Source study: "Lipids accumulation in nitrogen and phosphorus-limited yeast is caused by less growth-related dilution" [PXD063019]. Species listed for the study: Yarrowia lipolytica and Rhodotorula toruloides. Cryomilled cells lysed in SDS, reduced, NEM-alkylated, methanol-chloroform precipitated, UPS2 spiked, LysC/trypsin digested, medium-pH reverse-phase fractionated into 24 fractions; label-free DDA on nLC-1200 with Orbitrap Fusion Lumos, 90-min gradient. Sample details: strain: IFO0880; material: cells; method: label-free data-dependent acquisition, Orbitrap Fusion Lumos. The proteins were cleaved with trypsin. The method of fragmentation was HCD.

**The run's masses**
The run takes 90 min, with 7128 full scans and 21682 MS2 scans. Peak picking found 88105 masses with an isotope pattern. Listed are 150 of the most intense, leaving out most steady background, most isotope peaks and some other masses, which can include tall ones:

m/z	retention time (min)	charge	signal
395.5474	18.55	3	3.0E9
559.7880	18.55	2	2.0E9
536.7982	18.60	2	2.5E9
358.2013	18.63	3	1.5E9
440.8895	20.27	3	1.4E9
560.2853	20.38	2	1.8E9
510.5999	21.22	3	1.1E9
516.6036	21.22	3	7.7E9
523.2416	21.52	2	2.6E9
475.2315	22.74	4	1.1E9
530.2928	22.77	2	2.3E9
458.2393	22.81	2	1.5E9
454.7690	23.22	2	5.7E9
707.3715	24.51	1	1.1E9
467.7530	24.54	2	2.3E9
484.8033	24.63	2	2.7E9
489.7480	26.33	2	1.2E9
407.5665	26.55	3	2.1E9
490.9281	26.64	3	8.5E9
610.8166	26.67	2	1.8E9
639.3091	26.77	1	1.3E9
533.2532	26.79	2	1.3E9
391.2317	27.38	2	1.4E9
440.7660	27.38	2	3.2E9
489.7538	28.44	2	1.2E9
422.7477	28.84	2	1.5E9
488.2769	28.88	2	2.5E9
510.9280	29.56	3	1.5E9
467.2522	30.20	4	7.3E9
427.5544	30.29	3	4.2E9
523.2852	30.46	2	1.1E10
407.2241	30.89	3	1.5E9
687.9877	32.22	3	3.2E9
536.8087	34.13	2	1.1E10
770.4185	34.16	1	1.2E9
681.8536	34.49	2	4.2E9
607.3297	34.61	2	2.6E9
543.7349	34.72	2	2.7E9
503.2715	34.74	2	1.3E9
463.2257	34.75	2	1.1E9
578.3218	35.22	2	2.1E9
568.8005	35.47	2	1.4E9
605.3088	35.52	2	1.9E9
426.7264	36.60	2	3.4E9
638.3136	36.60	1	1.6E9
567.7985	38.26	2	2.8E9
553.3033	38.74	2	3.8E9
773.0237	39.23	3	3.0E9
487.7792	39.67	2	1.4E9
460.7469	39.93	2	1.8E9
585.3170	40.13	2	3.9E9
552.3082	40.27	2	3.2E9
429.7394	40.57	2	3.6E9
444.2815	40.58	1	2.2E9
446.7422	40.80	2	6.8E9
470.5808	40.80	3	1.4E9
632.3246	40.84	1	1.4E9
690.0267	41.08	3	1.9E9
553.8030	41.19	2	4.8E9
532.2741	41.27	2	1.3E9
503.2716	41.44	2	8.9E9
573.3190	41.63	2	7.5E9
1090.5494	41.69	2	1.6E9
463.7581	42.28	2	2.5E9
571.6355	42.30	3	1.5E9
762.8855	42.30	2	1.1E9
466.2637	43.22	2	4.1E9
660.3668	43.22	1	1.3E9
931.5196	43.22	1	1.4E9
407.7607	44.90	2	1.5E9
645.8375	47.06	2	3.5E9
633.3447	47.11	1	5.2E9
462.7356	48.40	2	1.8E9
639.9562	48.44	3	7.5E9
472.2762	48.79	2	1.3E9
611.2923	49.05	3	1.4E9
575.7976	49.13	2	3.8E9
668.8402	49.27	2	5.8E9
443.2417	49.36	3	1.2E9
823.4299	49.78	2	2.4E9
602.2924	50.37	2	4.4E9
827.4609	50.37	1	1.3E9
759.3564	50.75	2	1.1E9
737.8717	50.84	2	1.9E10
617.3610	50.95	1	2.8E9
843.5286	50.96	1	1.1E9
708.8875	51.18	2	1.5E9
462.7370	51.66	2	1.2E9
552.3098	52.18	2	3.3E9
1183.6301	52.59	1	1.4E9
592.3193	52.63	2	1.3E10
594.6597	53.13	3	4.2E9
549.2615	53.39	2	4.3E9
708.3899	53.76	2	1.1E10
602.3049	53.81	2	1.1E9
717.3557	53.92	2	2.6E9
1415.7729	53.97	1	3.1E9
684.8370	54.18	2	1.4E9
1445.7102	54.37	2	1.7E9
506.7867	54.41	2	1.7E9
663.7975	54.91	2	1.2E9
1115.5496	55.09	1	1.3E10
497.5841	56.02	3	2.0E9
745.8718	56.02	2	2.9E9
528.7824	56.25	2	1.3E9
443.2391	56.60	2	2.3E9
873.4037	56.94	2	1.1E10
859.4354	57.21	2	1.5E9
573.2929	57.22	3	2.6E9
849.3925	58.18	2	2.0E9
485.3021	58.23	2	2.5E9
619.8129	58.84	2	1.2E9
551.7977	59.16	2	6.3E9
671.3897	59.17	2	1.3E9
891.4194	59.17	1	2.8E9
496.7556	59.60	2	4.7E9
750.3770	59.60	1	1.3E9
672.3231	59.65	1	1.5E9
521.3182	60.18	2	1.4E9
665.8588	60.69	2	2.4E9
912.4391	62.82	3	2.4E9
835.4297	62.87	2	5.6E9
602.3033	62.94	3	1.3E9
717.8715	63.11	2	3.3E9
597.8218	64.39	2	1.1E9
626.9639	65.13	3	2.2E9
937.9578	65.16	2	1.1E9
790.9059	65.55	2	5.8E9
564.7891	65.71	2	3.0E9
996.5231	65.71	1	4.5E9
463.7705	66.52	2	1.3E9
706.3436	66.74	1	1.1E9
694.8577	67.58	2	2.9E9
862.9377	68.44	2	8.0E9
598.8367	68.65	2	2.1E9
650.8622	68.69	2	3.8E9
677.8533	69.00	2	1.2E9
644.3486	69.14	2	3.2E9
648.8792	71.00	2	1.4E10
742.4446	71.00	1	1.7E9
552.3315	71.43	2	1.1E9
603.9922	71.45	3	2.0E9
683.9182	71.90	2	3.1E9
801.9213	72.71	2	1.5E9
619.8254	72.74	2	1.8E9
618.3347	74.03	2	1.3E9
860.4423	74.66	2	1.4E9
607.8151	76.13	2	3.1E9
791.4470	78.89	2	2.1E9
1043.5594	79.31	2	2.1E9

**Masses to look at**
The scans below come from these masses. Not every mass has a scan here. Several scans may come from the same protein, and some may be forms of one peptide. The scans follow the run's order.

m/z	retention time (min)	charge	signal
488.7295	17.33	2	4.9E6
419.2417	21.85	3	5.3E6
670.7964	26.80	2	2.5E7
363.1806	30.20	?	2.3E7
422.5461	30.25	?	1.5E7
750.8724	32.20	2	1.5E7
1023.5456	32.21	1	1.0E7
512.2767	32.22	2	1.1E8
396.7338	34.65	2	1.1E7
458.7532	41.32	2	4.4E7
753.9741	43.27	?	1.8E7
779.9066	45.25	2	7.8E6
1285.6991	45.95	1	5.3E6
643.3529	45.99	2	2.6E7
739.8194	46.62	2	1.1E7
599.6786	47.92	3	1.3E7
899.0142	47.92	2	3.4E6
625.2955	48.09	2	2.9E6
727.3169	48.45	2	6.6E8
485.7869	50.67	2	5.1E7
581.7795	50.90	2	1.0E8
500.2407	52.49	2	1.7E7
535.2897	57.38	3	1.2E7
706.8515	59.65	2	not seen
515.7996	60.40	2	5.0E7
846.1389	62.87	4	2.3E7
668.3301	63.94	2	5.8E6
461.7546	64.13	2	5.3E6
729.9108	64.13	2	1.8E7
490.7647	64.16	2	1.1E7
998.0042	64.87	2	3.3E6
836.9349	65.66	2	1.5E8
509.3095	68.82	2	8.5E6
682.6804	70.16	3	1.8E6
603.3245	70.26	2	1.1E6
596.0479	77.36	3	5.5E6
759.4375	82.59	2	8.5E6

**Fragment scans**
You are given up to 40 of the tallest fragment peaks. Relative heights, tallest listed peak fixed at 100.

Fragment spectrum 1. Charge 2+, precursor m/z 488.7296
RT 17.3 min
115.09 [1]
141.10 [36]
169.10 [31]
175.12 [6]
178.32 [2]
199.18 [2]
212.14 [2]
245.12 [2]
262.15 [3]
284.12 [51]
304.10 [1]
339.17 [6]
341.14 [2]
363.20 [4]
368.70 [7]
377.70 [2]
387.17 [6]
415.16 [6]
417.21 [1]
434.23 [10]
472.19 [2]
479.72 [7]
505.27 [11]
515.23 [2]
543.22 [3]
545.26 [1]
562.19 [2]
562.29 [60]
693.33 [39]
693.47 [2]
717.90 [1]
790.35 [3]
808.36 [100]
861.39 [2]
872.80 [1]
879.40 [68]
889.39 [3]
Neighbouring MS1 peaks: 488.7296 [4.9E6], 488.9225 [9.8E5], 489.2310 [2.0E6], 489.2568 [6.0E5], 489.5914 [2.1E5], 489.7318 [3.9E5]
Putative peptide: PADMGAATSR
Conf.: secure, 99%
Close rivals: none in contention
Annotated peaks: 141.10 is a2; 169.10 is b2; 175.12 is y1; 245.12 is y2-NH3; 262.15 is y2; 284.12 is b3; 304.10 is internal DMG; 363.20 is y3; 387.17 is a4; 415.16 is b4; 434.23 is y4; 472.19 is b5; 479.72 is parent-H2O²⁺; 505.27 is y5; 515.23 is a6; 543.22 is b6; 562.29 is y6; 693.33 is y7; 790.35 is y8-H2O; 808.36 is y8; 861.39 is y9-H2O; 879.40 is y9

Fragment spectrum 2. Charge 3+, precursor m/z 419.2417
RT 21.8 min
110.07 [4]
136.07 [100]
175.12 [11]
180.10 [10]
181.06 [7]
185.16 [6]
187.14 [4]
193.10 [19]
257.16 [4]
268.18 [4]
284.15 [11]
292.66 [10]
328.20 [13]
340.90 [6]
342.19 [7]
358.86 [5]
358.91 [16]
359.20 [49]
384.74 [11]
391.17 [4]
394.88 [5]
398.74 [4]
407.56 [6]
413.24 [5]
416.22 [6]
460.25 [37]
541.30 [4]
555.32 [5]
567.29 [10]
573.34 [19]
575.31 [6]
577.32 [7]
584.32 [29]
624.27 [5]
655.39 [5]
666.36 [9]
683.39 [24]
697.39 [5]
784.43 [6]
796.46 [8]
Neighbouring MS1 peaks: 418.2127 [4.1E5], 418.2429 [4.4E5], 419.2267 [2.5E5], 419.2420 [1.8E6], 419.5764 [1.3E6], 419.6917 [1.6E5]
Putative peptide: KRPSDVLTPSR
Conf.: secure, 99%
Close rivals: none in contention
Annotated peaks: 175.12 is y1; 180.10 is y3²⁺; 268.18 is b2-NH3; 284.15 is b5-NH3²⁺; 292.66 is b5²⁺; 342.19 is b6²⁺; 359.20 is y3; 398.74 is b7²⁺; 413.24 is parent-H2O³⁺; 460.25 is y4; 541.30 is b10²⁺; 555.32 is y5-H2O; 567.29 is b5-NH3; 573.34 is y5; 584.32 is b5; 655.39 is a6; 666.36 is b6-NH3; 683.39 is b6; 796.46 is b7

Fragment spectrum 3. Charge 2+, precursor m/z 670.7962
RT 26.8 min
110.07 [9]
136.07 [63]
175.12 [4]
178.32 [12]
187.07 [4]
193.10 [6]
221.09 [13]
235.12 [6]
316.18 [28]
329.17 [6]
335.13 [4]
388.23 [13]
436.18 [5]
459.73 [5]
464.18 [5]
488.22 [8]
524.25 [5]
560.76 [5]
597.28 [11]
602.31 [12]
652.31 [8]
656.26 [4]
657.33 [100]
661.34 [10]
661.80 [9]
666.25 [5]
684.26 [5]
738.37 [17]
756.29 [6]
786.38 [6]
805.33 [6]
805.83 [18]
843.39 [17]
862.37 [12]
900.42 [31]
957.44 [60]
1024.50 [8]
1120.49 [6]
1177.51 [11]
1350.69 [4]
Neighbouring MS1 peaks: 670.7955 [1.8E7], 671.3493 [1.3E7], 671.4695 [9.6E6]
Putative peptide: YGYGGGEPGDAAAR
Conf.: secure, 99%
Close rivals: none in contention
Annotated peaks: 136.07 is Y immonium; 175.12 is y1; 187.07 is internal GE; 193.10 is a2; 221.09 is b2; 329.17 is y7²⁺; 335.13 is internal GYGG; 388.23 is y4; 560.76 is y12²⁺; 656.26 is a7; 657.33 is y7; 666.25 is b7-H2O; 684.26 is b7; 786.38 is y8; 843.39 is y9; 900.42 is y10; 957.44 is y11; 1120.49 is y12; 1177.51 is y13

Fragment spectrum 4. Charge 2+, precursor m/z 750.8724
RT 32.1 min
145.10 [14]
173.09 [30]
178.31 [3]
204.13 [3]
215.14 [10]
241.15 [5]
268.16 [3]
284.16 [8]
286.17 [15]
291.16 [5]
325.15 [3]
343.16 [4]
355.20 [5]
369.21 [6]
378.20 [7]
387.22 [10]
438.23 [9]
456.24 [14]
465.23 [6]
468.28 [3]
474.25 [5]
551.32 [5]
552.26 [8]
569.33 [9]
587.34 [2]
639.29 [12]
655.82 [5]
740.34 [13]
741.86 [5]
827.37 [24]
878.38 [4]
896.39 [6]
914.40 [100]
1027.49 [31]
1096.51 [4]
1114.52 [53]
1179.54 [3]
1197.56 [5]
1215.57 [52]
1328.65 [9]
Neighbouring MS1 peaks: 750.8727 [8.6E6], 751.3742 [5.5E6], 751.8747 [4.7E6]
Putative peptide: TALTSISSTSSSSSGK
Conf.: secure, 99%
Close rivals: none in contention
Annotated peaks: 145.10 is a2; 173.09 is b2; 204.13 is y2; 215.14 is internal LT; 268.16 is b3-H2O; 286.17 is b3; 291.16 is y3; 369.21 is b4-H2O; 378.20 is y4; 387.22 is b4; 456.24 is b5-H2O; 465.23 is y5; 474.25 is b5; 552.26 is y6; 569.33 is b6-H2O; 587.34 is b6; 639.29 is y7; 655.82 is y14-H2O²⁺; 740.34 is y8; 741.86 is parent-H2O²⁺; 827.37 is y9; 896.39 is y10-H2O; 914.40 is y10; 1027.49 is y11; 1096.51 is y12-H2O; 1114.52 is y12; 1197.56 is y13-H2O; 1215.57 is y13; 1328.65 is y14

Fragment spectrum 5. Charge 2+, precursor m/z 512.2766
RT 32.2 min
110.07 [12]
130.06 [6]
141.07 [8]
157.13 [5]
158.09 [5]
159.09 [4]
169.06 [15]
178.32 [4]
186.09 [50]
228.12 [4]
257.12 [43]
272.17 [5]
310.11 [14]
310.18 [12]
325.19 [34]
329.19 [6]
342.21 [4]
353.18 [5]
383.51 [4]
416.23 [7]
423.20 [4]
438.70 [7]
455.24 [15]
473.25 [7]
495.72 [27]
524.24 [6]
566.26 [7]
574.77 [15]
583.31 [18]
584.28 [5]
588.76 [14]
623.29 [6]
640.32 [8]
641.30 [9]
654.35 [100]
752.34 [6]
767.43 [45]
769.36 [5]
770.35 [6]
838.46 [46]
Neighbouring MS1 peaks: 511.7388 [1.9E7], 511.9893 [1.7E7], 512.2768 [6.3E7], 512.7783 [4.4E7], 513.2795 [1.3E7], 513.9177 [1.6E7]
Putative peptide: ANAIASSVYK
Conf.: secure, 99%
Close rivals: none in contention
Annotated peaks: 158.09 is a2; 169.06 is b2-NH3; 186.09 is b2; 257.12 is b3; 310.18 is y2; 353.18 is b4-NH3; 583.31 is y5; 654.35 is y6; 767.43 is y7; 838.46 is y8

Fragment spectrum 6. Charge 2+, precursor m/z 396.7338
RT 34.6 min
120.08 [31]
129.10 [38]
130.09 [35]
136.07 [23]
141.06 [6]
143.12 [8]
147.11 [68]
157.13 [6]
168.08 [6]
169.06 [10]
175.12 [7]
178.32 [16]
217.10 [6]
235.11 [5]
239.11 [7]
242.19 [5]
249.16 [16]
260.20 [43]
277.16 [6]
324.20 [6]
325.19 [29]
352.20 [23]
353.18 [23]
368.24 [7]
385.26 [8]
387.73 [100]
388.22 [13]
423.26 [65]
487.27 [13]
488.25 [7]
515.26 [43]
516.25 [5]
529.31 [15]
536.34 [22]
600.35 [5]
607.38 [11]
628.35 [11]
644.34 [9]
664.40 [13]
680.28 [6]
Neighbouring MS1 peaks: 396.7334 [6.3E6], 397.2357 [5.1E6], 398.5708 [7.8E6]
Putative peptide: QGALYLK
Conf.: secure, 98%
Close rivals: none in contention
Annotated peaks: 129.10 is y1-H2O; 130.09 is y1-NH3; 136.07 is Y immonium; 147.11 is y1; 168.08 is b2-H2O; 169.06 is b2-NH3; 239.11 is b3-H2O; 242.19 is y2-H2O; 249.16 is internal LY-CO; 260.20 is y2; 277.16 is internal LY; 352.20 is b4-H2O; 353.18 is b4-NH3; 387.73 is parent-H2O²⁺; 388.22 is parent-NH3²⁺; 423.26 is y3; 515.26 is b5-H2O; 516.25 is b5-NH3; 536.34 is y4; 607.38 is y5; 628.35 is b6-H2O; 664.40 is y6

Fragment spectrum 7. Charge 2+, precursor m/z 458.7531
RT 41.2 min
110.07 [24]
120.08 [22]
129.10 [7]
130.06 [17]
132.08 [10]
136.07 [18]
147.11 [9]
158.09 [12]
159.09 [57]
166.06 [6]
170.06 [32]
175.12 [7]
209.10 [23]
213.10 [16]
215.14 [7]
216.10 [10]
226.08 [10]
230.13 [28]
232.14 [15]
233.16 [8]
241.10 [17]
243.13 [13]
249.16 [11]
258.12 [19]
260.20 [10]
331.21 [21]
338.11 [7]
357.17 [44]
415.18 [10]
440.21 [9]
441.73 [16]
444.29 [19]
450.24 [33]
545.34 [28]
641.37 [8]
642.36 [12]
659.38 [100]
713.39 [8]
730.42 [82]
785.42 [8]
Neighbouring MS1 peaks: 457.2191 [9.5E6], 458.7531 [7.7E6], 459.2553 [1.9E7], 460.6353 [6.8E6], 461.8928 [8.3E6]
Putative peptide: WANTLVGR
Conf.: secure, 99%
Close rivals: none in contention
Annotated peaks: 158.09 is y1-NH3; 159.09 is W immonium; 175.12 is y1; 215.14 is internal TL; 216.10 is internal NT; 230.13 is a2; 232.14 is y2; 258.12 is b2; 331.21 is y3; 444.29 is y4; 450.24 is parent-NH3²⁺; 545.34 is y5; 641.37 is y6-H2O; 642.36 is y6-NH3; 659.38 is y6; 713.39 is y7-NH3; 730.42 is y7

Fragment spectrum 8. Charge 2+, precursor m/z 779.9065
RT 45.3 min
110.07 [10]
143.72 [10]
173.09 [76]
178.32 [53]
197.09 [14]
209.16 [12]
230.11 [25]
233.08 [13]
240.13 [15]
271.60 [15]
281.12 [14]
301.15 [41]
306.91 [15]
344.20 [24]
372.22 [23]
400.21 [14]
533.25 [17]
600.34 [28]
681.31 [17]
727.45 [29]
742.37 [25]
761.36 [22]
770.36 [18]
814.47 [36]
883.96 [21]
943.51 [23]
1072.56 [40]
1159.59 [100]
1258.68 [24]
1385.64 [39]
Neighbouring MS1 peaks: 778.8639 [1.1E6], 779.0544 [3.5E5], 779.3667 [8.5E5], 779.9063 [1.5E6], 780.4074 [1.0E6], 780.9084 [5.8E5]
Putative peptide: SAAAVSGGGSLTPDGALK
Conf.: probable, 90%
Close rivals: none in contention
Annotated peaks: 230.11 is b3; 301.15 is b4; 372.22 is a5; 400.21 is b5; 600.34 is y6; 814.47 is y8; 1072.56 is y12; 1159.59 is y13; 1258.68 is y14

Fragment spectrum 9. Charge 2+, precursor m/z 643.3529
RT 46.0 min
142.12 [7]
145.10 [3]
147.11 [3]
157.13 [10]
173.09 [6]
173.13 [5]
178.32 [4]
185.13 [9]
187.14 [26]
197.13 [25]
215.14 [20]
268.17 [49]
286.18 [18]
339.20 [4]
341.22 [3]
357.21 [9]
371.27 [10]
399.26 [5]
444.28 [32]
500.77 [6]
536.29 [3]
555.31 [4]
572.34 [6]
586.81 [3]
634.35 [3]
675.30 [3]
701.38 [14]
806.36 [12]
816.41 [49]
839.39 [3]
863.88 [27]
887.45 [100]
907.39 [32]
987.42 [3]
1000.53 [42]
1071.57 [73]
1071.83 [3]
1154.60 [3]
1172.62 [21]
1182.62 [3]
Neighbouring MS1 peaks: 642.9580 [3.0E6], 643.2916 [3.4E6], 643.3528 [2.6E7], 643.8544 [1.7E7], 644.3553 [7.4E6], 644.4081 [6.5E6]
Putative peptide: ITALADEQPSLK
Conf.: secure, 99%
Close rivals: none in contention
Annotated peaks: 145.10 is internal TA-CO; 147.11 is y1; 157.13 is internal AL-CO; 173.09 is internal TA; 185.13 is internal AL; 187.14 is a2; 197.13 is b2-H2O; 215.14 is b2; 268.17 is b3-H2O; 286.18 is b3; 357.21 is internal TALA; 371.27 is a4; 399.26 is b4; 444.28 is y4; 500.77 is y9²⁺; 536.29 is y10²⁺; 555.31 is y5-NH3; 572.34 is y5; 586.81 is y11²⁺; 634.35 is parent-H2O²⁺; 701.38 is y6; 816.41 is y7; 887.45 is y8; 1000.53 is y9; 1071.57 is y10; 1154.60 is y11-H2O; 1172.62 is y11

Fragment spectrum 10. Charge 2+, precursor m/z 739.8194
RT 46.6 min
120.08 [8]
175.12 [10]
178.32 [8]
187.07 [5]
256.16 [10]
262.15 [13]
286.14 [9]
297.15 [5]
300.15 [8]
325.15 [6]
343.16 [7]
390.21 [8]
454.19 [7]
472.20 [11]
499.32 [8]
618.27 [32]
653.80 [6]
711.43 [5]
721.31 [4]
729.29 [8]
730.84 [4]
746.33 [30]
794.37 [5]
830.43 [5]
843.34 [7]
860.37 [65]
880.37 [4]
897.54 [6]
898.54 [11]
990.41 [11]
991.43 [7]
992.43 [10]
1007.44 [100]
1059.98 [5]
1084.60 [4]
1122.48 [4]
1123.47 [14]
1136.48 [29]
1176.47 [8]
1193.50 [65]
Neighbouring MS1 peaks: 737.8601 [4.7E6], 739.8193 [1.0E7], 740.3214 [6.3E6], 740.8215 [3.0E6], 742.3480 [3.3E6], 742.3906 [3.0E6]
Putative peptide: GDLGEFNQC(+125.05)QSR
Conf.: secure, 99%
Close rivals: none in contention
Annotated peaks: 120.08 is F immonium; 175.12 is y1; 187.07 is internal GE; 262.15 is y2; 286.14 is b3; 300.15 is internal LGE; 325.15 is b4-H2O; 343.16 is b4; 390.21 is y3; 454.19 is b5-H2O; 472.20 is b5; 618.27 is y4; 653.80 is y10²⁺; 729.29 is y5-NH3; 746.33 is y5; 843.34 is y6-NH3; 860.37 is y6; 990.41 is y7-NH3; 1007.44 is y7; 1136.48 is y8; 1176.47 is y9-NH3; 1193.50 is y9

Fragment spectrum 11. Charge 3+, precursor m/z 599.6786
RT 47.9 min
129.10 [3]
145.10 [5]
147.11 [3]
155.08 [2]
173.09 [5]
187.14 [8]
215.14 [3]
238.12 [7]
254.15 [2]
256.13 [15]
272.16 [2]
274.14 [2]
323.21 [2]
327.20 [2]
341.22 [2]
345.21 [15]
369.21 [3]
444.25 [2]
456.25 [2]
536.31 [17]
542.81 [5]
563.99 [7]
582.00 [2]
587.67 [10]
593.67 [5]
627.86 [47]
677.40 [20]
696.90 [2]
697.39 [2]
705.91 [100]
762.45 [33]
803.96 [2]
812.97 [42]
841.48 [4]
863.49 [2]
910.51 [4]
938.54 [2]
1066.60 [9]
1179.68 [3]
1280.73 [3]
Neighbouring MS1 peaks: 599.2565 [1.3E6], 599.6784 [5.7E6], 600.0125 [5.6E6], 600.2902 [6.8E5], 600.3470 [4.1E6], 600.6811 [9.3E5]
Putative peptide: ATTLGVGISRPSAIQPTK
Conf.: secure, 99%
Close rivals: none in contention
Annotated peaks: 129.10 is y1-H2O; 145.10 is a2; 147.11 is y1; 155.08 is b2-H2O; 173.09 is b2; 187.14 is internal TL-CO; 215.14 is internal TL; 254.15 is internal TLG-H2O; 256.13 is b3-H2O; 272.16 is internal TLG; 274.14 is b3; 327.20 is y3-H2O; 345.21 is y3; 369.21 is b4-H2O; 444.25 is b5; 456.25 is y4-NH3; 542.81 is y10²⁺; 593.67 is parent-H2O³⁺; 627.86 is y12²⁺; 677.40 is y13²⁺; 696.90 is y14-H2O²⁺; 697.39 is y14-NH3²⁺; 705.91 is y14²⁺; 762.45 is y15²⁺; 803.96 is y16-H2O²⁺; 812.97 is y16²⁺; 841.48 is y8; 863.49 is y17²⁺; 938.54 is b10-H2O; 1066.60 is y10-H2O; 1179.68 is y11-H2O

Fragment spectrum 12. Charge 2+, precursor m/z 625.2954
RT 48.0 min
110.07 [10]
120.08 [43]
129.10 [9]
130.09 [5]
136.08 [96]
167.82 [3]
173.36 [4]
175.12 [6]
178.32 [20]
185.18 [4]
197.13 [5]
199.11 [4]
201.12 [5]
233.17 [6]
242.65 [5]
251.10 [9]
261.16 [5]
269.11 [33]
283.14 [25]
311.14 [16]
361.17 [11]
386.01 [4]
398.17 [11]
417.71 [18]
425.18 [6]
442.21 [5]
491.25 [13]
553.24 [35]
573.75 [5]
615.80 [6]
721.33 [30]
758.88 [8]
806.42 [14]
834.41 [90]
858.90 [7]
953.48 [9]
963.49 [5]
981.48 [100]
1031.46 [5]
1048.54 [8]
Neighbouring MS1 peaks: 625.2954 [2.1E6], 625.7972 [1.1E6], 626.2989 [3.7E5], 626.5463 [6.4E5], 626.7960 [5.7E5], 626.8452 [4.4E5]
Putative peptide: SAHEQPAIFYS
Conf.: secure, 99%
Close rivals: none in contention
Annotated peaks: 110.07 is H immonium; 120.08 is F immonium; 136.08 is Y immonium; 251.10 is y2-H2O; 269.11 is y2; 283.14 is internal FY-CO; 311.14 is internal FY; 361.17 is b7²⁺; 398.17 is y3-H2O; 417.71 is b8²⁺; 425.18 is b4; 491.25 is b9²⁺; 553.24 is b5; 721.33 is b7; 806.42 is a8; 834.41 is b8; 981.48 is b9

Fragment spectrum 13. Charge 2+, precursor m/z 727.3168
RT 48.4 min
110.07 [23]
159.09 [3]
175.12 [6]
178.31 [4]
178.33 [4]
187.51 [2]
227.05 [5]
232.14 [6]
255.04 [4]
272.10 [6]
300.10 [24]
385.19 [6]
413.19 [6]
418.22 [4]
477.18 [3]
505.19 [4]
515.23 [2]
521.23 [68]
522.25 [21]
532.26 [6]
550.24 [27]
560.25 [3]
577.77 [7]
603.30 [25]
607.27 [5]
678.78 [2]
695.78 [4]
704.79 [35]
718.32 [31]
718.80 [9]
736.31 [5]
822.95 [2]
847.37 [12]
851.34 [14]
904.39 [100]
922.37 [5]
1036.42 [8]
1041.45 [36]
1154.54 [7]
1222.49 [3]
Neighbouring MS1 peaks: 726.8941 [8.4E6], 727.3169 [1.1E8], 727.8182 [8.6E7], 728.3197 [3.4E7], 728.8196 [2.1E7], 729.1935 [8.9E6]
Putative peptide: C(+125.05)ALHGEDANWGR
Conf.: secure, 99%
Close rivals: none in contention
Annotated peaks: 110.07 is H immonium; 159.09 is W immonium; 175.12 is y1; 232.14 is y2; 272.10 is a2; 300.10 is b2; 385.19 is a3; 413.19 is b3; 418.22 is y3; 521.23 is y9²⁺; 522.25 is a4; 532.26 is y4; 550.24 is b4; 577.77 is y10²⁺; 603.30 is y5; 607.27 is b5; 718.32 is y6; 718.80 is parent-NH3²⁺; 736.31 is b6; 847.37 is y7; 851.34 is b7; 904.39 is y8; 922.37 is b8; 1036.42 is b9; 1041.45 is y9; 1154.54 is y10; 1222.49 is b10

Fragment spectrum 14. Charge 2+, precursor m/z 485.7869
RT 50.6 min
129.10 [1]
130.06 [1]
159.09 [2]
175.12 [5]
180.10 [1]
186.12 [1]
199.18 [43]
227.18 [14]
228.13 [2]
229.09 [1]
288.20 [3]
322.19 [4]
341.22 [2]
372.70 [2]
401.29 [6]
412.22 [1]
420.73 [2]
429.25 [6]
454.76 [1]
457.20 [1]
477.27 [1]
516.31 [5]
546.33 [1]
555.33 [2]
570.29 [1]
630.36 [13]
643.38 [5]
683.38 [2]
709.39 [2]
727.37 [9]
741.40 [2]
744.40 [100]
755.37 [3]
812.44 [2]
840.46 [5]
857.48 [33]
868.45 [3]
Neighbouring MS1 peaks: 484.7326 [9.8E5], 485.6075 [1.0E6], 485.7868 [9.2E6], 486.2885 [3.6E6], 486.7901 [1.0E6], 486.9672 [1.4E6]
Putative peptide: ILNNDLLR
Conf.: secure, 99%
Close rivals: none in contention
Annotated peaks: 175.12 is y1; 199.18 is a2; 227.18 is b2; 228.13 is internal LN; 229.09 is internal NN; 288.20 is y2; 341.22 is b3; 372.70 is y6²⁺; 401.29 is y3; 420.73 is y7-NH3²⁺; 429.25 is y7²⁺; 457.20 is internal LNND; 477.27 is parent-NH3²⁺; 516.31 is y4; 570.29 is b5; 630.36 is y5; 727.37 is y6-NH3; 744.40 is y6; 840.46 is y7-NH3; 857.48 is y7

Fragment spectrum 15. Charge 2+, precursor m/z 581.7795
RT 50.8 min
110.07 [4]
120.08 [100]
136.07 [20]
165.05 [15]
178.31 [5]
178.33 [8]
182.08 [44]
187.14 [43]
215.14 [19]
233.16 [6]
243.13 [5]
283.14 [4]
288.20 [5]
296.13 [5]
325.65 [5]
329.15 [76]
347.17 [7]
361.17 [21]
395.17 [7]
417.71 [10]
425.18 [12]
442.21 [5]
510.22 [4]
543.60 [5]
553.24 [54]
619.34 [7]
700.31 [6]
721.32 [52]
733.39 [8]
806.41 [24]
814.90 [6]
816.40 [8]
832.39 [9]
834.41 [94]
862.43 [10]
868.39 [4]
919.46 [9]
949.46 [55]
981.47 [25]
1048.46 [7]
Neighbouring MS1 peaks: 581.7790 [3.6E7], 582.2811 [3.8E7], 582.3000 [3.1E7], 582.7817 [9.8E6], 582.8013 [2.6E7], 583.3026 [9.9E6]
Against scan 12, this peptide measures about 87.03 Da lighter. The peaks in common include that scan's b4, b5, b7, b7²⁺, b8, b8²⁺ and b9. Moved by the same mass: scan 12's y2 to 182.08 (y1 here).
Putative peptide: SAHEQPAIFY
Conf.: secure, 99%
Close rivals: none in contention
Annotated peaks: 110.07 is H immonium; 120.08 is F immonium; 136.07 is Y immonium; 182.08 is y1; 296.13 is b3; 325.65 is b6²⁺; 329.15 is y2; 361.17 is b7²⁺; 395.17 is internal HEQ; 417.71 is b8²⁺; 425.18 is b4; 553.24 is b5; 721.32 is b7; 806.41 is a8; 816.40 is b8-H2O; 834.41 is b8; 981.47 is b9

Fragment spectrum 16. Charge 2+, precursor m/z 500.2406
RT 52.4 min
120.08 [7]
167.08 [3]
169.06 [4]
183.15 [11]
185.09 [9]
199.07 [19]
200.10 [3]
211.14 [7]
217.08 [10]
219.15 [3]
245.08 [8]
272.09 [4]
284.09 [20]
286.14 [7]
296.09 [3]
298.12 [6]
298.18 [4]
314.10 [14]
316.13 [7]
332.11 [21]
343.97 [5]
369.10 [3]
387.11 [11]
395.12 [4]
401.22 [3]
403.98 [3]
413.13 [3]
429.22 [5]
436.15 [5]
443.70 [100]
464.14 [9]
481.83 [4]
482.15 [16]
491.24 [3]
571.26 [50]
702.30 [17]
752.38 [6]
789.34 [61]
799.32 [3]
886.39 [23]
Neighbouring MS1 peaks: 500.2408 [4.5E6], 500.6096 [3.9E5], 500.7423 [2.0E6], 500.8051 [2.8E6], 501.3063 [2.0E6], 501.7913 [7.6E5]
Putative peptide: LPSMPC(+125.05)AR
Conf.: secure, 98%
Close rivals: none in contention
Annotated peaks: 167.08 is internal PS-H2O; 183.15 is a2; 185.09 is internal PS; 211.14 is b2; 286.14 is y4²⁺; 298.12 is internal PSM-H2O; 298.18 is b3; 316.13 is internal PSM; 401.22 is a4; 429.22 is b4; 443.70 is y7²⁺; 491.24 is parent-H2O²⁺; 571.26 is y4; 702.30 is y5; 789.34 is y6; 886.39 is y7

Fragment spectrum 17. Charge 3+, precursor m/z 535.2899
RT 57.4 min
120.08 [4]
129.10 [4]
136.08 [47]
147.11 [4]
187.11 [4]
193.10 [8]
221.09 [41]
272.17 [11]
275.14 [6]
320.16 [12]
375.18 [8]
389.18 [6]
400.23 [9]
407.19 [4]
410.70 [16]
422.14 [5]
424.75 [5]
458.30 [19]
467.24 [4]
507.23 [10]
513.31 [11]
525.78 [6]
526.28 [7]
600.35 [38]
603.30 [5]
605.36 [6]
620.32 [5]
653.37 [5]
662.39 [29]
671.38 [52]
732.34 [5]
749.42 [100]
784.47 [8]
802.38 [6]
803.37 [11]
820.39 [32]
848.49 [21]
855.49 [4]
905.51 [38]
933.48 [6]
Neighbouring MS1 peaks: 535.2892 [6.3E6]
Putative peptide: QHPSGIEALASLQPR
Conf.: secure, 99%
Close rivals: none in contention
Annotated peaks: 272.17 is y2; 375.18 is b7²⁺; 400.23 is y3; 410.70 is b8²⁺; 467.24 is b9²⁺; 507.23 is b5; 513.31 is y4; 600.35 is y5; 620.32 is b6; 653.37 is y6-H2O; 671.38 is y6; 732.34 is b7-NH3; 784.47 is y7; 802.38 is b8-H2O; 803.37 is b8-NH3; 820.39 is b8; 933.48 is b9
Likely co-fragmented peptide: YGVSGFPTIK (2+), giving 147.11 is y1; 221.09 is b2; 320.16 is b3; 407.19 is b4; 458.30 is y4; 605.36 is y5; 662.39 is y6; 749.42 is y7; 848.49 is y8; 905.51 is y9

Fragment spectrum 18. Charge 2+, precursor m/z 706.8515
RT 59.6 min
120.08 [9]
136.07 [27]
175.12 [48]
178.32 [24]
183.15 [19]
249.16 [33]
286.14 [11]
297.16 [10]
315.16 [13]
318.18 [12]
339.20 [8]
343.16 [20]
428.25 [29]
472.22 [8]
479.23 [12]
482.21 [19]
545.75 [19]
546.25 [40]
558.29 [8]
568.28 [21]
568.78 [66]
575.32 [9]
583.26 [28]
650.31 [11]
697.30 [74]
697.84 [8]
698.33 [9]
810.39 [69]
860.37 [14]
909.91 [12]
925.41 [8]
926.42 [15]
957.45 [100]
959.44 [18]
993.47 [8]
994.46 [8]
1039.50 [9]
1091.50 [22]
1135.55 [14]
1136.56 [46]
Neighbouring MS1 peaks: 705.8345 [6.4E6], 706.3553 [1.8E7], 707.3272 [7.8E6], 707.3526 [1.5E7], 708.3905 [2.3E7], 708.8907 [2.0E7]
Putative peptide: LGDGLFLNTC(+47.98)RR
Conf.: probable, 85%
Close rivals: other (outside chance, 15%)
Annotated peaks: 120.08 is F immonium; 175.12 is y1; 286.14 is b3; 315.16 is a4; 318.18 is internal GLF; 343.16 is b4; 479.23 is y7²⁺; 482.21 is y3; 583.26 is y4; 650.31 is y11²⁺; 697.30 is y5; 697.84 is parent-H2O²⁺; 698.33 is parent-NH3²⁺; 810.39 is y6; 957.45 is y7

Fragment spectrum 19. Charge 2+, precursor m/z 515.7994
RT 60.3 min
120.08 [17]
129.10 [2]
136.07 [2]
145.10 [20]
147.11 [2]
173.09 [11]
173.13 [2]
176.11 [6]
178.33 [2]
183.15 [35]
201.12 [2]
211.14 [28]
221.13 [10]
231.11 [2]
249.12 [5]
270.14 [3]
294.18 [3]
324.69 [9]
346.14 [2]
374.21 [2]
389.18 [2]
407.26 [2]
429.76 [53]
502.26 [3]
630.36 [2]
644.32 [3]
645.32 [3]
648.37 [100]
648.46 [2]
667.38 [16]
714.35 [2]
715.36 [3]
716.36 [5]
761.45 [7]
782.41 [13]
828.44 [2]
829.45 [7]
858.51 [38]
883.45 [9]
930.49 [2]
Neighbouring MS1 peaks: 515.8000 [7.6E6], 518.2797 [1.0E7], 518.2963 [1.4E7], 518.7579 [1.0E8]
Putative peptide: TAPLPSGFLK
Conf.: secure, 99%
Close rivals: none in contention
Annotated peaks: 120.08 is F immonium; 129.10 is y1-H2O; 145.10 is a2; 147.11 is y1; 173.09 is b2; 183.15 is internal PL-CO; 211.14 is internal PL; 270.14 is b3; 324.69 is y6²⁺; 389.18 is internal PSGF; 407.26 is y3; 429.76 is y8²⁺; 502.26 is internal PSGFL; 630.36 is y6-H2O; 648.37 is y6; 761.45 is y7; 858.51 is y8

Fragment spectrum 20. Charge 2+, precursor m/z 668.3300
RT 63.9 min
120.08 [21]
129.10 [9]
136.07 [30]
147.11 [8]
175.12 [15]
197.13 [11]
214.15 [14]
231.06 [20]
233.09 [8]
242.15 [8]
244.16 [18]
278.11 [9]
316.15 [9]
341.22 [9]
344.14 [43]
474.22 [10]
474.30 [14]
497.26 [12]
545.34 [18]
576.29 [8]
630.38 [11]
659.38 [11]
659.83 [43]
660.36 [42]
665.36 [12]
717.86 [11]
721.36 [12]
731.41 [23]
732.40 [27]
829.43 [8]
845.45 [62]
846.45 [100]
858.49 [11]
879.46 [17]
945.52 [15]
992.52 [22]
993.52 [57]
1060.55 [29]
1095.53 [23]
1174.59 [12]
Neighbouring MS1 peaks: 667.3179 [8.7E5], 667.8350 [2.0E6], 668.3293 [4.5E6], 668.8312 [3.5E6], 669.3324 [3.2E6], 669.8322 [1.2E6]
Putative peptide: GRGGEM(+15.99)ARAASTR
Conf.: outside chance, 30%
Close rivals: FINNDIKDDNK (outside chance, 15%); other (uncertain, 55%)
Annotated peaks (first sequence): 175.12 is y1; 732.40 is y7; 879.46 is y8

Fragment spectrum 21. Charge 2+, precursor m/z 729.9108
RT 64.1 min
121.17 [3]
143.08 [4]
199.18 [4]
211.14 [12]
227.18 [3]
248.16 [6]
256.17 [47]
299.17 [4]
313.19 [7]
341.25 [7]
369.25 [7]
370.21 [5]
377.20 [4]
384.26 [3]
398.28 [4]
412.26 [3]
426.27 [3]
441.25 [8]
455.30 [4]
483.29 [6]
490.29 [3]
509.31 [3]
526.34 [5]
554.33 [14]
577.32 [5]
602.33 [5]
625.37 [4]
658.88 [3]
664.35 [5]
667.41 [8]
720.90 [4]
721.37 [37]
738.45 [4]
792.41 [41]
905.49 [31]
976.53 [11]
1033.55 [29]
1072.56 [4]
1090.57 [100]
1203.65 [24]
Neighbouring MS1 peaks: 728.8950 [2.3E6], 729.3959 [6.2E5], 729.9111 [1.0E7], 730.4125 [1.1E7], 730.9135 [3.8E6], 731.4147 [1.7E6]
Putative peptide: AALLGGALAGSSLETK
Conf.: secure, 99%
Close rivals: none in contention
Annotated peaks: 143.08 is b2; 199.18 is internal LL-CO; 227.18 is internal LL; 248.16 is y2; 256.17 is b3; 299.17 is internal LGGA; 313.19 is internal GALA; 341.25 is a4; 369.25 is b4; 377.20 is y3; 398.28 is a5; 426.27 is b5; 455.30 is a6; 483.29 is b6; 490.29 is y4; 526.34 is a7; 554.33 is b7; 577.32 is y5; 602.33 is y13²⁺; 658.88 is y14²⁺; 664.35 is y6; 667.41 is b8; 720.90 is parent-H2O²⁺; 721.37 is y7; 738.45 is b9; 792.41 is y8; 905.49 is y9; 976.53 is y10; 1033.55 is y11; 1072.56 is y12-H2O; 1090.57 is y12; 1203.65 is y13

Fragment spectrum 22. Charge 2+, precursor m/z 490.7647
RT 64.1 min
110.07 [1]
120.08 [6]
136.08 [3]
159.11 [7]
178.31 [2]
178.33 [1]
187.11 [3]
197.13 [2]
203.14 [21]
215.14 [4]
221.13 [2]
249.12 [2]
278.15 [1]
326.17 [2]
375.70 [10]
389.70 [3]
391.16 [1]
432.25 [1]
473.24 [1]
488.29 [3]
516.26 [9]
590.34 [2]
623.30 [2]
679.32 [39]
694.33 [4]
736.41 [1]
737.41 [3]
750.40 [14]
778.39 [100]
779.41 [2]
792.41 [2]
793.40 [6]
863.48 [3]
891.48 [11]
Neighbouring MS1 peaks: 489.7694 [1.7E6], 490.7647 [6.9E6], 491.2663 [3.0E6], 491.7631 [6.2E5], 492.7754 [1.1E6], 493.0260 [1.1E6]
Putative peptide: no confident match

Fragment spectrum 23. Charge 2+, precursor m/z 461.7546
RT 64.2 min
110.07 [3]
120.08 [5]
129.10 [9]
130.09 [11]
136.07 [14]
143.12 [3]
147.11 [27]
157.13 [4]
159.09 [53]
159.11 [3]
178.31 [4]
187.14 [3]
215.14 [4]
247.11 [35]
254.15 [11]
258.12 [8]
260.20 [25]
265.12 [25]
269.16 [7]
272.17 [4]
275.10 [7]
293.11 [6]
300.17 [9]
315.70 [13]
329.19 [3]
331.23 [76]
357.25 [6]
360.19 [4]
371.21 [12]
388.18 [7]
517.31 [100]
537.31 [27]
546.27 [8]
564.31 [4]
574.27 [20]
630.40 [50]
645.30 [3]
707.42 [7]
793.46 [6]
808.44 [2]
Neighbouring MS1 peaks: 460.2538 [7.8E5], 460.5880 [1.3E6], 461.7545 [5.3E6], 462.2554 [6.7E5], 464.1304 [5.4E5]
Putative peptide: EYLWALK
Conf.: secure, 98%
Close rivals: none in contention
Annotated peaks: 129.10 is y1-H2O; 130.09 is y1-NH3; 136.07 is Y immonium; 147.11 is y1; 159.09 is W immonium; 258.12 is internal WA; 260.20 is y2; 265.12 is a2; 275.10 is b2-H2O; 293.11 is b2; 300.17 is internal LW; 315.70 is y5²⁺; 331.23 is y3; 371.21 is internal LWA; 388.18 is b3-H2O; 517.31 is y4; 574.27 is b4-H2O; 630.40 is y5; 645.30 is b5-H2O; 793.46 is y6

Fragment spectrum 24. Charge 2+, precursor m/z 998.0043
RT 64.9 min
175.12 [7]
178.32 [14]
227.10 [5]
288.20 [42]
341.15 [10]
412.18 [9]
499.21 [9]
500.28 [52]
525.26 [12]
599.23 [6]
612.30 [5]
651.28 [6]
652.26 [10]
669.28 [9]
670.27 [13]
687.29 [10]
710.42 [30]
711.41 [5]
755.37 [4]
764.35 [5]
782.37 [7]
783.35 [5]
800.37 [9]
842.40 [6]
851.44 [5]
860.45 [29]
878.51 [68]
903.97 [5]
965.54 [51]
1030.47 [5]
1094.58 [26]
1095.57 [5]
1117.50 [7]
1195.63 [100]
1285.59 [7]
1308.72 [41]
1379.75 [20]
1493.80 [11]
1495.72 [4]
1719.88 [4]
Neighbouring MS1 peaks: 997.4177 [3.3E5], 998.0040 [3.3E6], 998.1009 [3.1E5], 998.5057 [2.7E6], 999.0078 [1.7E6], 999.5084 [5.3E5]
Putative peptide: STSPENAITESPAPIPDIR
Conf.: secure, 99%
Close rivals: none in contention
Annotated peaks: 175.12 is y1; 227.10 is internal PE; 288.20 is y2; 341.15 is internal PEN; 412.18 is internal PENA; 500.28 is y4; 525.26 is internal PENAI; 599.23 is b6-NH3; 669.28 is b7-H2O; 670.27 is b7-NH3; 687.29 is b7; 710.42 is y6; 782.37 is b8-H2O; 783.35 is b8-NH3; 800.37 is b8; 851.44 is y16-H2O²⁺; 860.45 is y16²⁺; 878.51 is y8; 903.97 is y17²⁺; 965.54 is y9; 1030.47 is b10; 1094.58 is y10; 1117.50 is b11; 1195.63 is y11; 1285.59 is b13; 1308.72 is y12; 1379.75 is y13; 1493.80 is y14; 1495.72 is b15; 1719.88 is y16

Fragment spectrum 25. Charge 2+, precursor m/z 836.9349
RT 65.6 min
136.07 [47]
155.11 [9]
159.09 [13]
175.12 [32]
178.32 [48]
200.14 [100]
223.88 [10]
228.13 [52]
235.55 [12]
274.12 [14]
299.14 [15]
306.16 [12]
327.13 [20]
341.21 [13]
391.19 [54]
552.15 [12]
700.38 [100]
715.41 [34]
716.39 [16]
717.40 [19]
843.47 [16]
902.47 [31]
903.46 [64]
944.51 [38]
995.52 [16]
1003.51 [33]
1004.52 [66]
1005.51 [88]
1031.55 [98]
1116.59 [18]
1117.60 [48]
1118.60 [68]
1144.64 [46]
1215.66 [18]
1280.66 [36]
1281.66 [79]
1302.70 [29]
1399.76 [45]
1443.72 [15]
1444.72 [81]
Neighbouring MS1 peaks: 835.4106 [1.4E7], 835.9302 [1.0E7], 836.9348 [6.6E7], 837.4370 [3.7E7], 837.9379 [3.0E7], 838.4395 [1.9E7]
Putative peptide: WSPSALSTQGGLEIAR
Conf.: secure, 99%
Close rivals: none in contention
Annotated peaks: 159.09 is W immonium; 175.12 is y1; 228.13 is internal GGL; 274.12 is b2; 700.38 is y14²⁺; 715.41 is y7; 843.47 is y8; 944.51 is y9; 1031.55 is y10; 1144.64 is y11; 1215.66 is y12; 1302.70 is y13; 1399.76 is y14

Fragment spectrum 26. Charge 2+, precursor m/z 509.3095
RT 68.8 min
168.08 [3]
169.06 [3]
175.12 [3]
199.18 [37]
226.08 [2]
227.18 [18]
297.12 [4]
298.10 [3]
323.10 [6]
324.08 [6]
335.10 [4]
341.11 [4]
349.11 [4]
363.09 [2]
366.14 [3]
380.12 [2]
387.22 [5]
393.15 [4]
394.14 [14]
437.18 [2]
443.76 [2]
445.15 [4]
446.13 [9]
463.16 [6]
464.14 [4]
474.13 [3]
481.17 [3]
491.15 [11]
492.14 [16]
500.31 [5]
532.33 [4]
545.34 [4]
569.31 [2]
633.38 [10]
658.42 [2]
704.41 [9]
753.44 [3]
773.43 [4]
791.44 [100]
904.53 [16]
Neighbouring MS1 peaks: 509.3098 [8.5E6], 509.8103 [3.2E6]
Putative peptide: ILSATMLLR
Conf.: secure, 99%
Close rivals: none in contention
Annotated peaks: 175.12 is y1; 199.18 is a2; 227.18 is b2; 387.22 is y7-H2O²⁺; 443.76 is y8-H2O²⁺; 500.31 is parent-H2O²⁺; 532.33 is y4; 633.38 is y5; 704.41 is y6; 773.43 is y7-H2O; 791.44 is y7; 904.53 is y8

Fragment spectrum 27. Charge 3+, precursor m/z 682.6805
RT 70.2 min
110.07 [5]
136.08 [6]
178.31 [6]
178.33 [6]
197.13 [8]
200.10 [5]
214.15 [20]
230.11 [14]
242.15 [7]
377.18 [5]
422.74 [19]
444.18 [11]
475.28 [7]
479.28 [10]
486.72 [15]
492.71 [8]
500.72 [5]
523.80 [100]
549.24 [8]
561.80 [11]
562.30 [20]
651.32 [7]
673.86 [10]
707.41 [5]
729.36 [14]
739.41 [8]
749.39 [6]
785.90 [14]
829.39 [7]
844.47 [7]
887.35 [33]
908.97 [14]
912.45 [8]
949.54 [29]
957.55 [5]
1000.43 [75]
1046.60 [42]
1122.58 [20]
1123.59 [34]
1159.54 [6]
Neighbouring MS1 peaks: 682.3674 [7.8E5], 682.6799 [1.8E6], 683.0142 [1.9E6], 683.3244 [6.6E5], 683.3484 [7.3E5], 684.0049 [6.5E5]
Putative peptide: TSSDSSHNALPPLLQSAHLA
Conf.: uncertain, 60%
Close rivals: other (uncertain, 40%)
Annotated peaks: 110.07 is H immonium; 214.15 is internal LQ-CO; 242.15 is internal LQ; 444.18 is b9²⁺; 475.28 is y9²⁺; 500.72 is b10²⁺; 523.80 is y10²⁺; 549.24 is b11²⁺; 739.41 is y7; 887.35 is b9; 949.54 is y9; 1000.43 is b10; 1046.60 is y10

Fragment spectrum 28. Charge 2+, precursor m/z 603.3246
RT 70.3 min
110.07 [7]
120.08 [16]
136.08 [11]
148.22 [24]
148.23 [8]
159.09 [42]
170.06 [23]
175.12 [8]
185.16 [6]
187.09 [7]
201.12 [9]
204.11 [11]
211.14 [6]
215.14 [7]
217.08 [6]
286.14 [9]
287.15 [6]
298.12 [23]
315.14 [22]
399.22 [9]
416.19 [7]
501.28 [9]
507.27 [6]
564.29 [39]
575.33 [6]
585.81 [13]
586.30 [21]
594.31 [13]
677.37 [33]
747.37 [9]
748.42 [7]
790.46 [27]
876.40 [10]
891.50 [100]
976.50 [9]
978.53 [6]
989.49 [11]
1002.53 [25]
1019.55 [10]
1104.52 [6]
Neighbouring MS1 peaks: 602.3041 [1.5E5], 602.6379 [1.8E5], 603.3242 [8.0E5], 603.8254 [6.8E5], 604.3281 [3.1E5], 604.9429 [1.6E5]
Putative peptide: WQTLLGFNAR
Conf.: secure, 99%
Close rivals: none in contention
Annotated peaks: 120.08 is F immonium; 159.09 is W immonium; 175.12 is y1; 215.14 is internal TL; 287.15 is a2; 298.12 is b2-NH3; 315.14 is b2; 416.19 is b3; 501.28 is y9-H2O²⁺; 507.27 is y4; 564.29 is y5; 594.31 is parent-H2O²⁺; 677.37 is y6; 790.46 is y7; 891.50 is y8; 1002.53 is y9-NH3; 1019.55 is y9

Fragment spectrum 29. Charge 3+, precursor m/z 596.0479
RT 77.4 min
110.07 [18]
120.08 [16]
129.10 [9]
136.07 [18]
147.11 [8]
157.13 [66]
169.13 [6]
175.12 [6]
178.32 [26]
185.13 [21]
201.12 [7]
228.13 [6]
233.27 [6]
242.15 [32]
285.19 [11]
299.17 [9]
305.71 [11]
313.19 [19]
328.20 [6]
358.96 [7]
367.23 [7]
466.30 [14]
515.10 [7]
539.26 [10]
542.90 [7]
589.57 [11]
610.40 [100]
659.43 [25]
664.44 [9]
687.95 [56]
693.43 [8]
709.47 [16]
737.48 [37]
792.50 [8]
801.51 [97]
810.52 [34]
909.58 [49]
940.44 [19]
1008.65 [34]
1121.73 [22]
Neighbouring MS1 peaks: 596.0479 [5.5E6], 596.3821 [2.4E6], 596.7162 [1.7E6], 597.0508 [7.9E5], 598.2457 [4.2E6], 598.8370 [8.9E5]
Putative peptide: ALGAVGPVLVVTVPPIRK
Conf.: secure, 99%
Close rivals: none in contention
Annotated peaks: 129.10 is y1-H2O; 147.11 is y1; 157.13 is a2; 185.13 is b2; 201.12 is internal VT; 228.13 is internal GAV; 242.15 is b3; 285.19 is a4; 305.71 is y5²⁺; 313.19 is b4; 610.40 is y5; 659.43 is y12²⁺; 687.95 is y13²⁺; 709.47 is y6; 737.48 is y14²⁺; 792.50 is y7-H2O; 801.51 is y16²⁺; 810.52 is y7; 909.58 is y8; 1008.65 is y9; 1121.73 is y10

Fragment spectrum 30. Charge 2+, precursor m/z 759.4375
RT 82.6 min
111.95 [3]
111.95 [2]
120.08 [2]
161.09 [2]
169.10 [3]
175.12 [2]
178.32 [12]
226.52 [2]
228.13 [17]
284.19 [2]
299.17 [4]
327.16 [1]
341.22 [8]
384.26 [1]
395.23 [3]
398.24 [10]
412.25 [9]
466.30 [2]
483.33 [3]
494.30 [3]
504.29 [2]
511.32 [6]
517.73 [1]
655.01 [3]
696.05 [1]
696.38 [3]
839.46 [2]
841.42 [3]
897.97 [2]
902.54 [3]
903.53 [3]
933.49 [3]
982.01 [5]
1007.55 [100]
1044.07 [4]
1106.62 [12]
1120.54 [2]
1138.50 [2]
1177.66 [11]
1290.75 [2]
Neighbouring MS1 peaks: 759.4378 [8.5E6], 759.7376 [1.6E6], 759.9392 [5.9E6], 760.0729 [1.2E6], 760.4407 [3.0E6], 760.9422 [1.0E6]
Putative peptide: LNIAVPAYLSTLSR
Conf.: probable, 90%
Close rivals: none in contention
Annotated peaks: 169.10 is internal PA; 175.12 is y1; 228.13 is b2; 299.17 is internal NIA; 341.22 is b3; 384.26 is a4; 395.23 is b4-NH3; 398.24 is internal NIAV; 412.25 is b4; 483.33 is a5; 494.30 is b5-NH3; 504.29 is y9²⁺; 511.32 is b5; 839.46 is y7; 1007.55 is y9; 1106.62 is y10; 1177.66 is y11; 1290.75 is y12

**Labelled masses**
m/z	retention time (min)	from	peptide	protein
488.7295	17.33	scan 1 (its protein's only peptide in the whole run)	PADMGAATSR	PRA1 family protein (A0A2T0AES1) (rests on one peptide)
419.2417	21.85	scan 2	KRPSDVLTPSR	Helicase SWR1 (A0A2T0A5L7)
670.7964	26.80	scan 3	YGYGGGEPGDAAAR	Helicase SWR1 (A0A2T0A5L7)
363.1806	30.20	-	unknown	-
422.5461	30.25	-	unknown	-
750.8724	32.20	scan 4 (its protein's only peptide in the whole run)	TALTSISSTSSSSSGK	BY PROTMAP: gi|472580892|gb|EMS18659.1| N-acetyltransferase [Rhodosporidium toruloides NP11] gi|647403462|emb|CDR49576.1| RHTO0S28e00804g1_1 [Rhodosporidium toruloides] (A0A0K3CD52) (rests on one peptide)
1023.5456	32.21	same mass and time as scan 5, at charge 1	ANAIASSVYK	Isocitrate dehydrogenase [NAD] subunit 1, mitochondrial (A0A511KF91)
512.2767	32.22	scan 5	ANAIASSVYK	Isocitrate dehydrogenase [NAD] subunit 1, mitochondrial (A0A511KF91)
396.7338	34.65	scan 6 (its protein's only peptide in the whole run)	QGALYLK	BY PROTMAP: gi|647400532|emb|CDR46091.1| RHTO0S12e00210g1_1 [Rhodosporidium toruloides] (A0A0K3CPF1) (rests on one peptide)
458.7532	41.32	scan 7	WANTLVGR	Proteophosphoglycan ppg4 (A0A0K3CCI4)
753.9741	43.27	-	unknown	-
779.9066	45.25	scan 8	SAAAVSGGGSLTPDGALK	Isocitrate dehydrogenase [NAD] subunit 1, mitochondrial (A0A511KF91)
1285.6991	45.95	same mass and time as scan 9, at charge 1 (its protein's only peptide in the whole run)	ITALADEQPSLK	Alkaline phosphatase (A0A061B392) (rests on one peptide)
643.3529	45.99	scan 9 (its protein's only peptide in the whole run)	ITALADEQPSLK	Alkaline phosphatase (A0A061B392) (rests on one peptide)
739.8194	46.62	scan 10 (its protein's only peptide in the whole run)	GDLGEFNQC(+125.05)QSR	BY PROTMAP: gi|472583513|gb|EMS21146.1| nuclear export factor [Rhodosporidium toruloides NP11] gi|647396875|emb|CDR39524.1| RHTO0S04e06040g1_1 [Rhodosporidium toruloides] (A0A0K3C7G2) (rests on one peptide)
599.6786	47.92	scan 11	ATTLGVGISRPSAIQPTK	Isocitrate dehydrogenase [NAD] subunit 1, mitochondrial (A0A511KF91)
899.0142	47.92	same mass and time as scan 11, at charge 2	ATTLGVGISRPSAIQPTK	Isocitrate dehydrogenase [NAD] subunit 1, mitochondrial (A0A511KF91)
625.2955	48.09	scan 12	SAHEQPAIFYS	NADH-ubiquinone oxidoreductase 9.5 kDa subunit (A0A2T0A3R6)
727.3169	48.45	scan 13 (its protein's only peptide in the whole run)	C(+125.05)ALHGEDANWGR	Arginine biosynthesis bifunctional protein ArgJ, mitochondrial (A0A0K3CIE7) (rests on one peptide)
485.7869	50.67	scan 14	ILNNDLLR	Other/SCY1 protein kinase (A0A2T0A6T6)
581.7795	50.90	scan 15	SAHEQPAIFY	NADH-ubiquinone oxidoreductase 9.5 kDa subunit (A0A2T0A3R6)
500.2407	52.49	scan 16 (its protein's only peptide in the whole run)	LPSMPC(+125.05)AR	Cytochrome c oxidase assembly protein COX20, mitochondrial (A0A0K3CP41) (rests on one peptide)
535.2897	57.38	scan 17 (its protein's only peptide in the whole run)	QHPSGIEALASLQPR	Zinc finger, C2H2-type domain containing protein, transcription factor (A0A511KKR7) (rests on one peptide)
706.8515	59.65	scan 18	LGDGLFLNTC(+47.98)RR	Isocitrate dehydrogenase [NAD] subunit 1, mitochondrial (A0A511KF91)
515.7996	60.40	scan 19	TAPLPSGFLK	Other/SCY1 protein kinase (A0A2T0A6T6)
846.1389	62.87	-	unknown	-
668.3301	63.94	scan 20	GRGGEM(+15.99)ARAASTR (only a guess)	-
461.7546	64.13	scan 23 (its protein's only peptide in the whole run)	EYLWALK	Mitochondrial import inner membrane translocase subunit TIM54 (A0A0K3CEP4) (rests on one peptide)
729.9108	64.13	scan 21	AALLGGALAGSSLETK	Proteophosphoglycan ppg4 (A0A0K3CCI4)
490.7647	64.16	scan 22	unknown	-
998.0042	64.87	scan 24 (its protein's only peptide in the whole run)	STSPENAITESPAPIPDIR	PSD2 (rests on one peptide)
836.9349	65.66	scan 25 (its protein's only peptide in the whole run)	WSPSALSTQGGLEIAR	BY PROTMAP: gi|472586206|gb|EMS23734.1| MOSC domain containing protein [Rhodosporidium toruloides NP11] gi|647397708|emb|CDR40944.1| RHTO0S05e09406g1_1 [Rhodosporidium toruloides] (A0A0K3CMM1) (rests on one peptide)
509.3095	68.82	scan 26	ILSATMLLR	Isocitrate dehydrogenase [NAD] subunit 1, mitochondrial (A0A511KF91)
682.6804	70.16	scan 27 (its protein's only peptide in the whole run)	TSSDSSHNALPPLLQSAHLA (uncertain)	Origin recognition complex subunit 1 (A0A0K3CFZ7), if the peptide is right (rests on one peptide)
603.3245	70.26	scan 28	WQTLLGFNAR	Helicase SWR1 (A0A2T0A5L7)
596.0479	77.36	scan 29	ALGAVGPVLVVTVPPIRK	NADH-ubiquinone oxidoreductase 9.5 kDa subunit (A0A2T0A3R6)
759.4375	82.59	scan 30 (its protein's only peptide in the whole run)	LNIAVPAYLSTLSR	BY PROTMAP: gi|472584877|gb|EMS22452.1| dTDP-4-dehydrorhamnose reductase [Rhodosporidium toruloides NP11] gi|647400988|emb|CDR46904.1| RHTO0S13e03136g1_1 [Rhodosporidium toruloides] (A0A0K3CSJ7) (rests on one peptide)

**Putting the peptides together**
- Scans 2, 3 and 28: 3 peptides of Helicase SWR1 (AAT19DRAFT_16067, A0A2T0A5L7). These scans cover residues 316-326, 857-870 and 1069-1078 of its 1761 residues.
- Scans 5, 8, 11, 18 and 26: 5 peptides of Isocitrate dehydrogenase [NAD] subunit 1, mitochondrial (Rt10032_c07g3058, A0A511KF91). These scans cover residues 19-36, 214-225, 318-326, 334-343 and 505-522 of its 1662 residues.
- Scans 7 and 21: 2 peptides of Proteophosphoglycan ppg4 (FGENESH: predicted gene_1.732, A0A0K3CCI4). These scans cover residues 1272-1287 and 1561-1568 of its 1587 residues.
- Scans 12, 15 and 29: 3 peptides of NADH-ubiquinone oxidoreductase 9.5 kDa subunit (AAT19DRAFT_16582, A0A2T0A3R6). These scans cover residues 94-104 and 106-123 of its 159 residues.
- Scans 14 and 19: 2 peptides of Other/SCY1 protein kinase (AAT19DRAFT_15193, A0A2T0A6T6). These scans cover residues 347-356 and 477-484 of its 986 residues.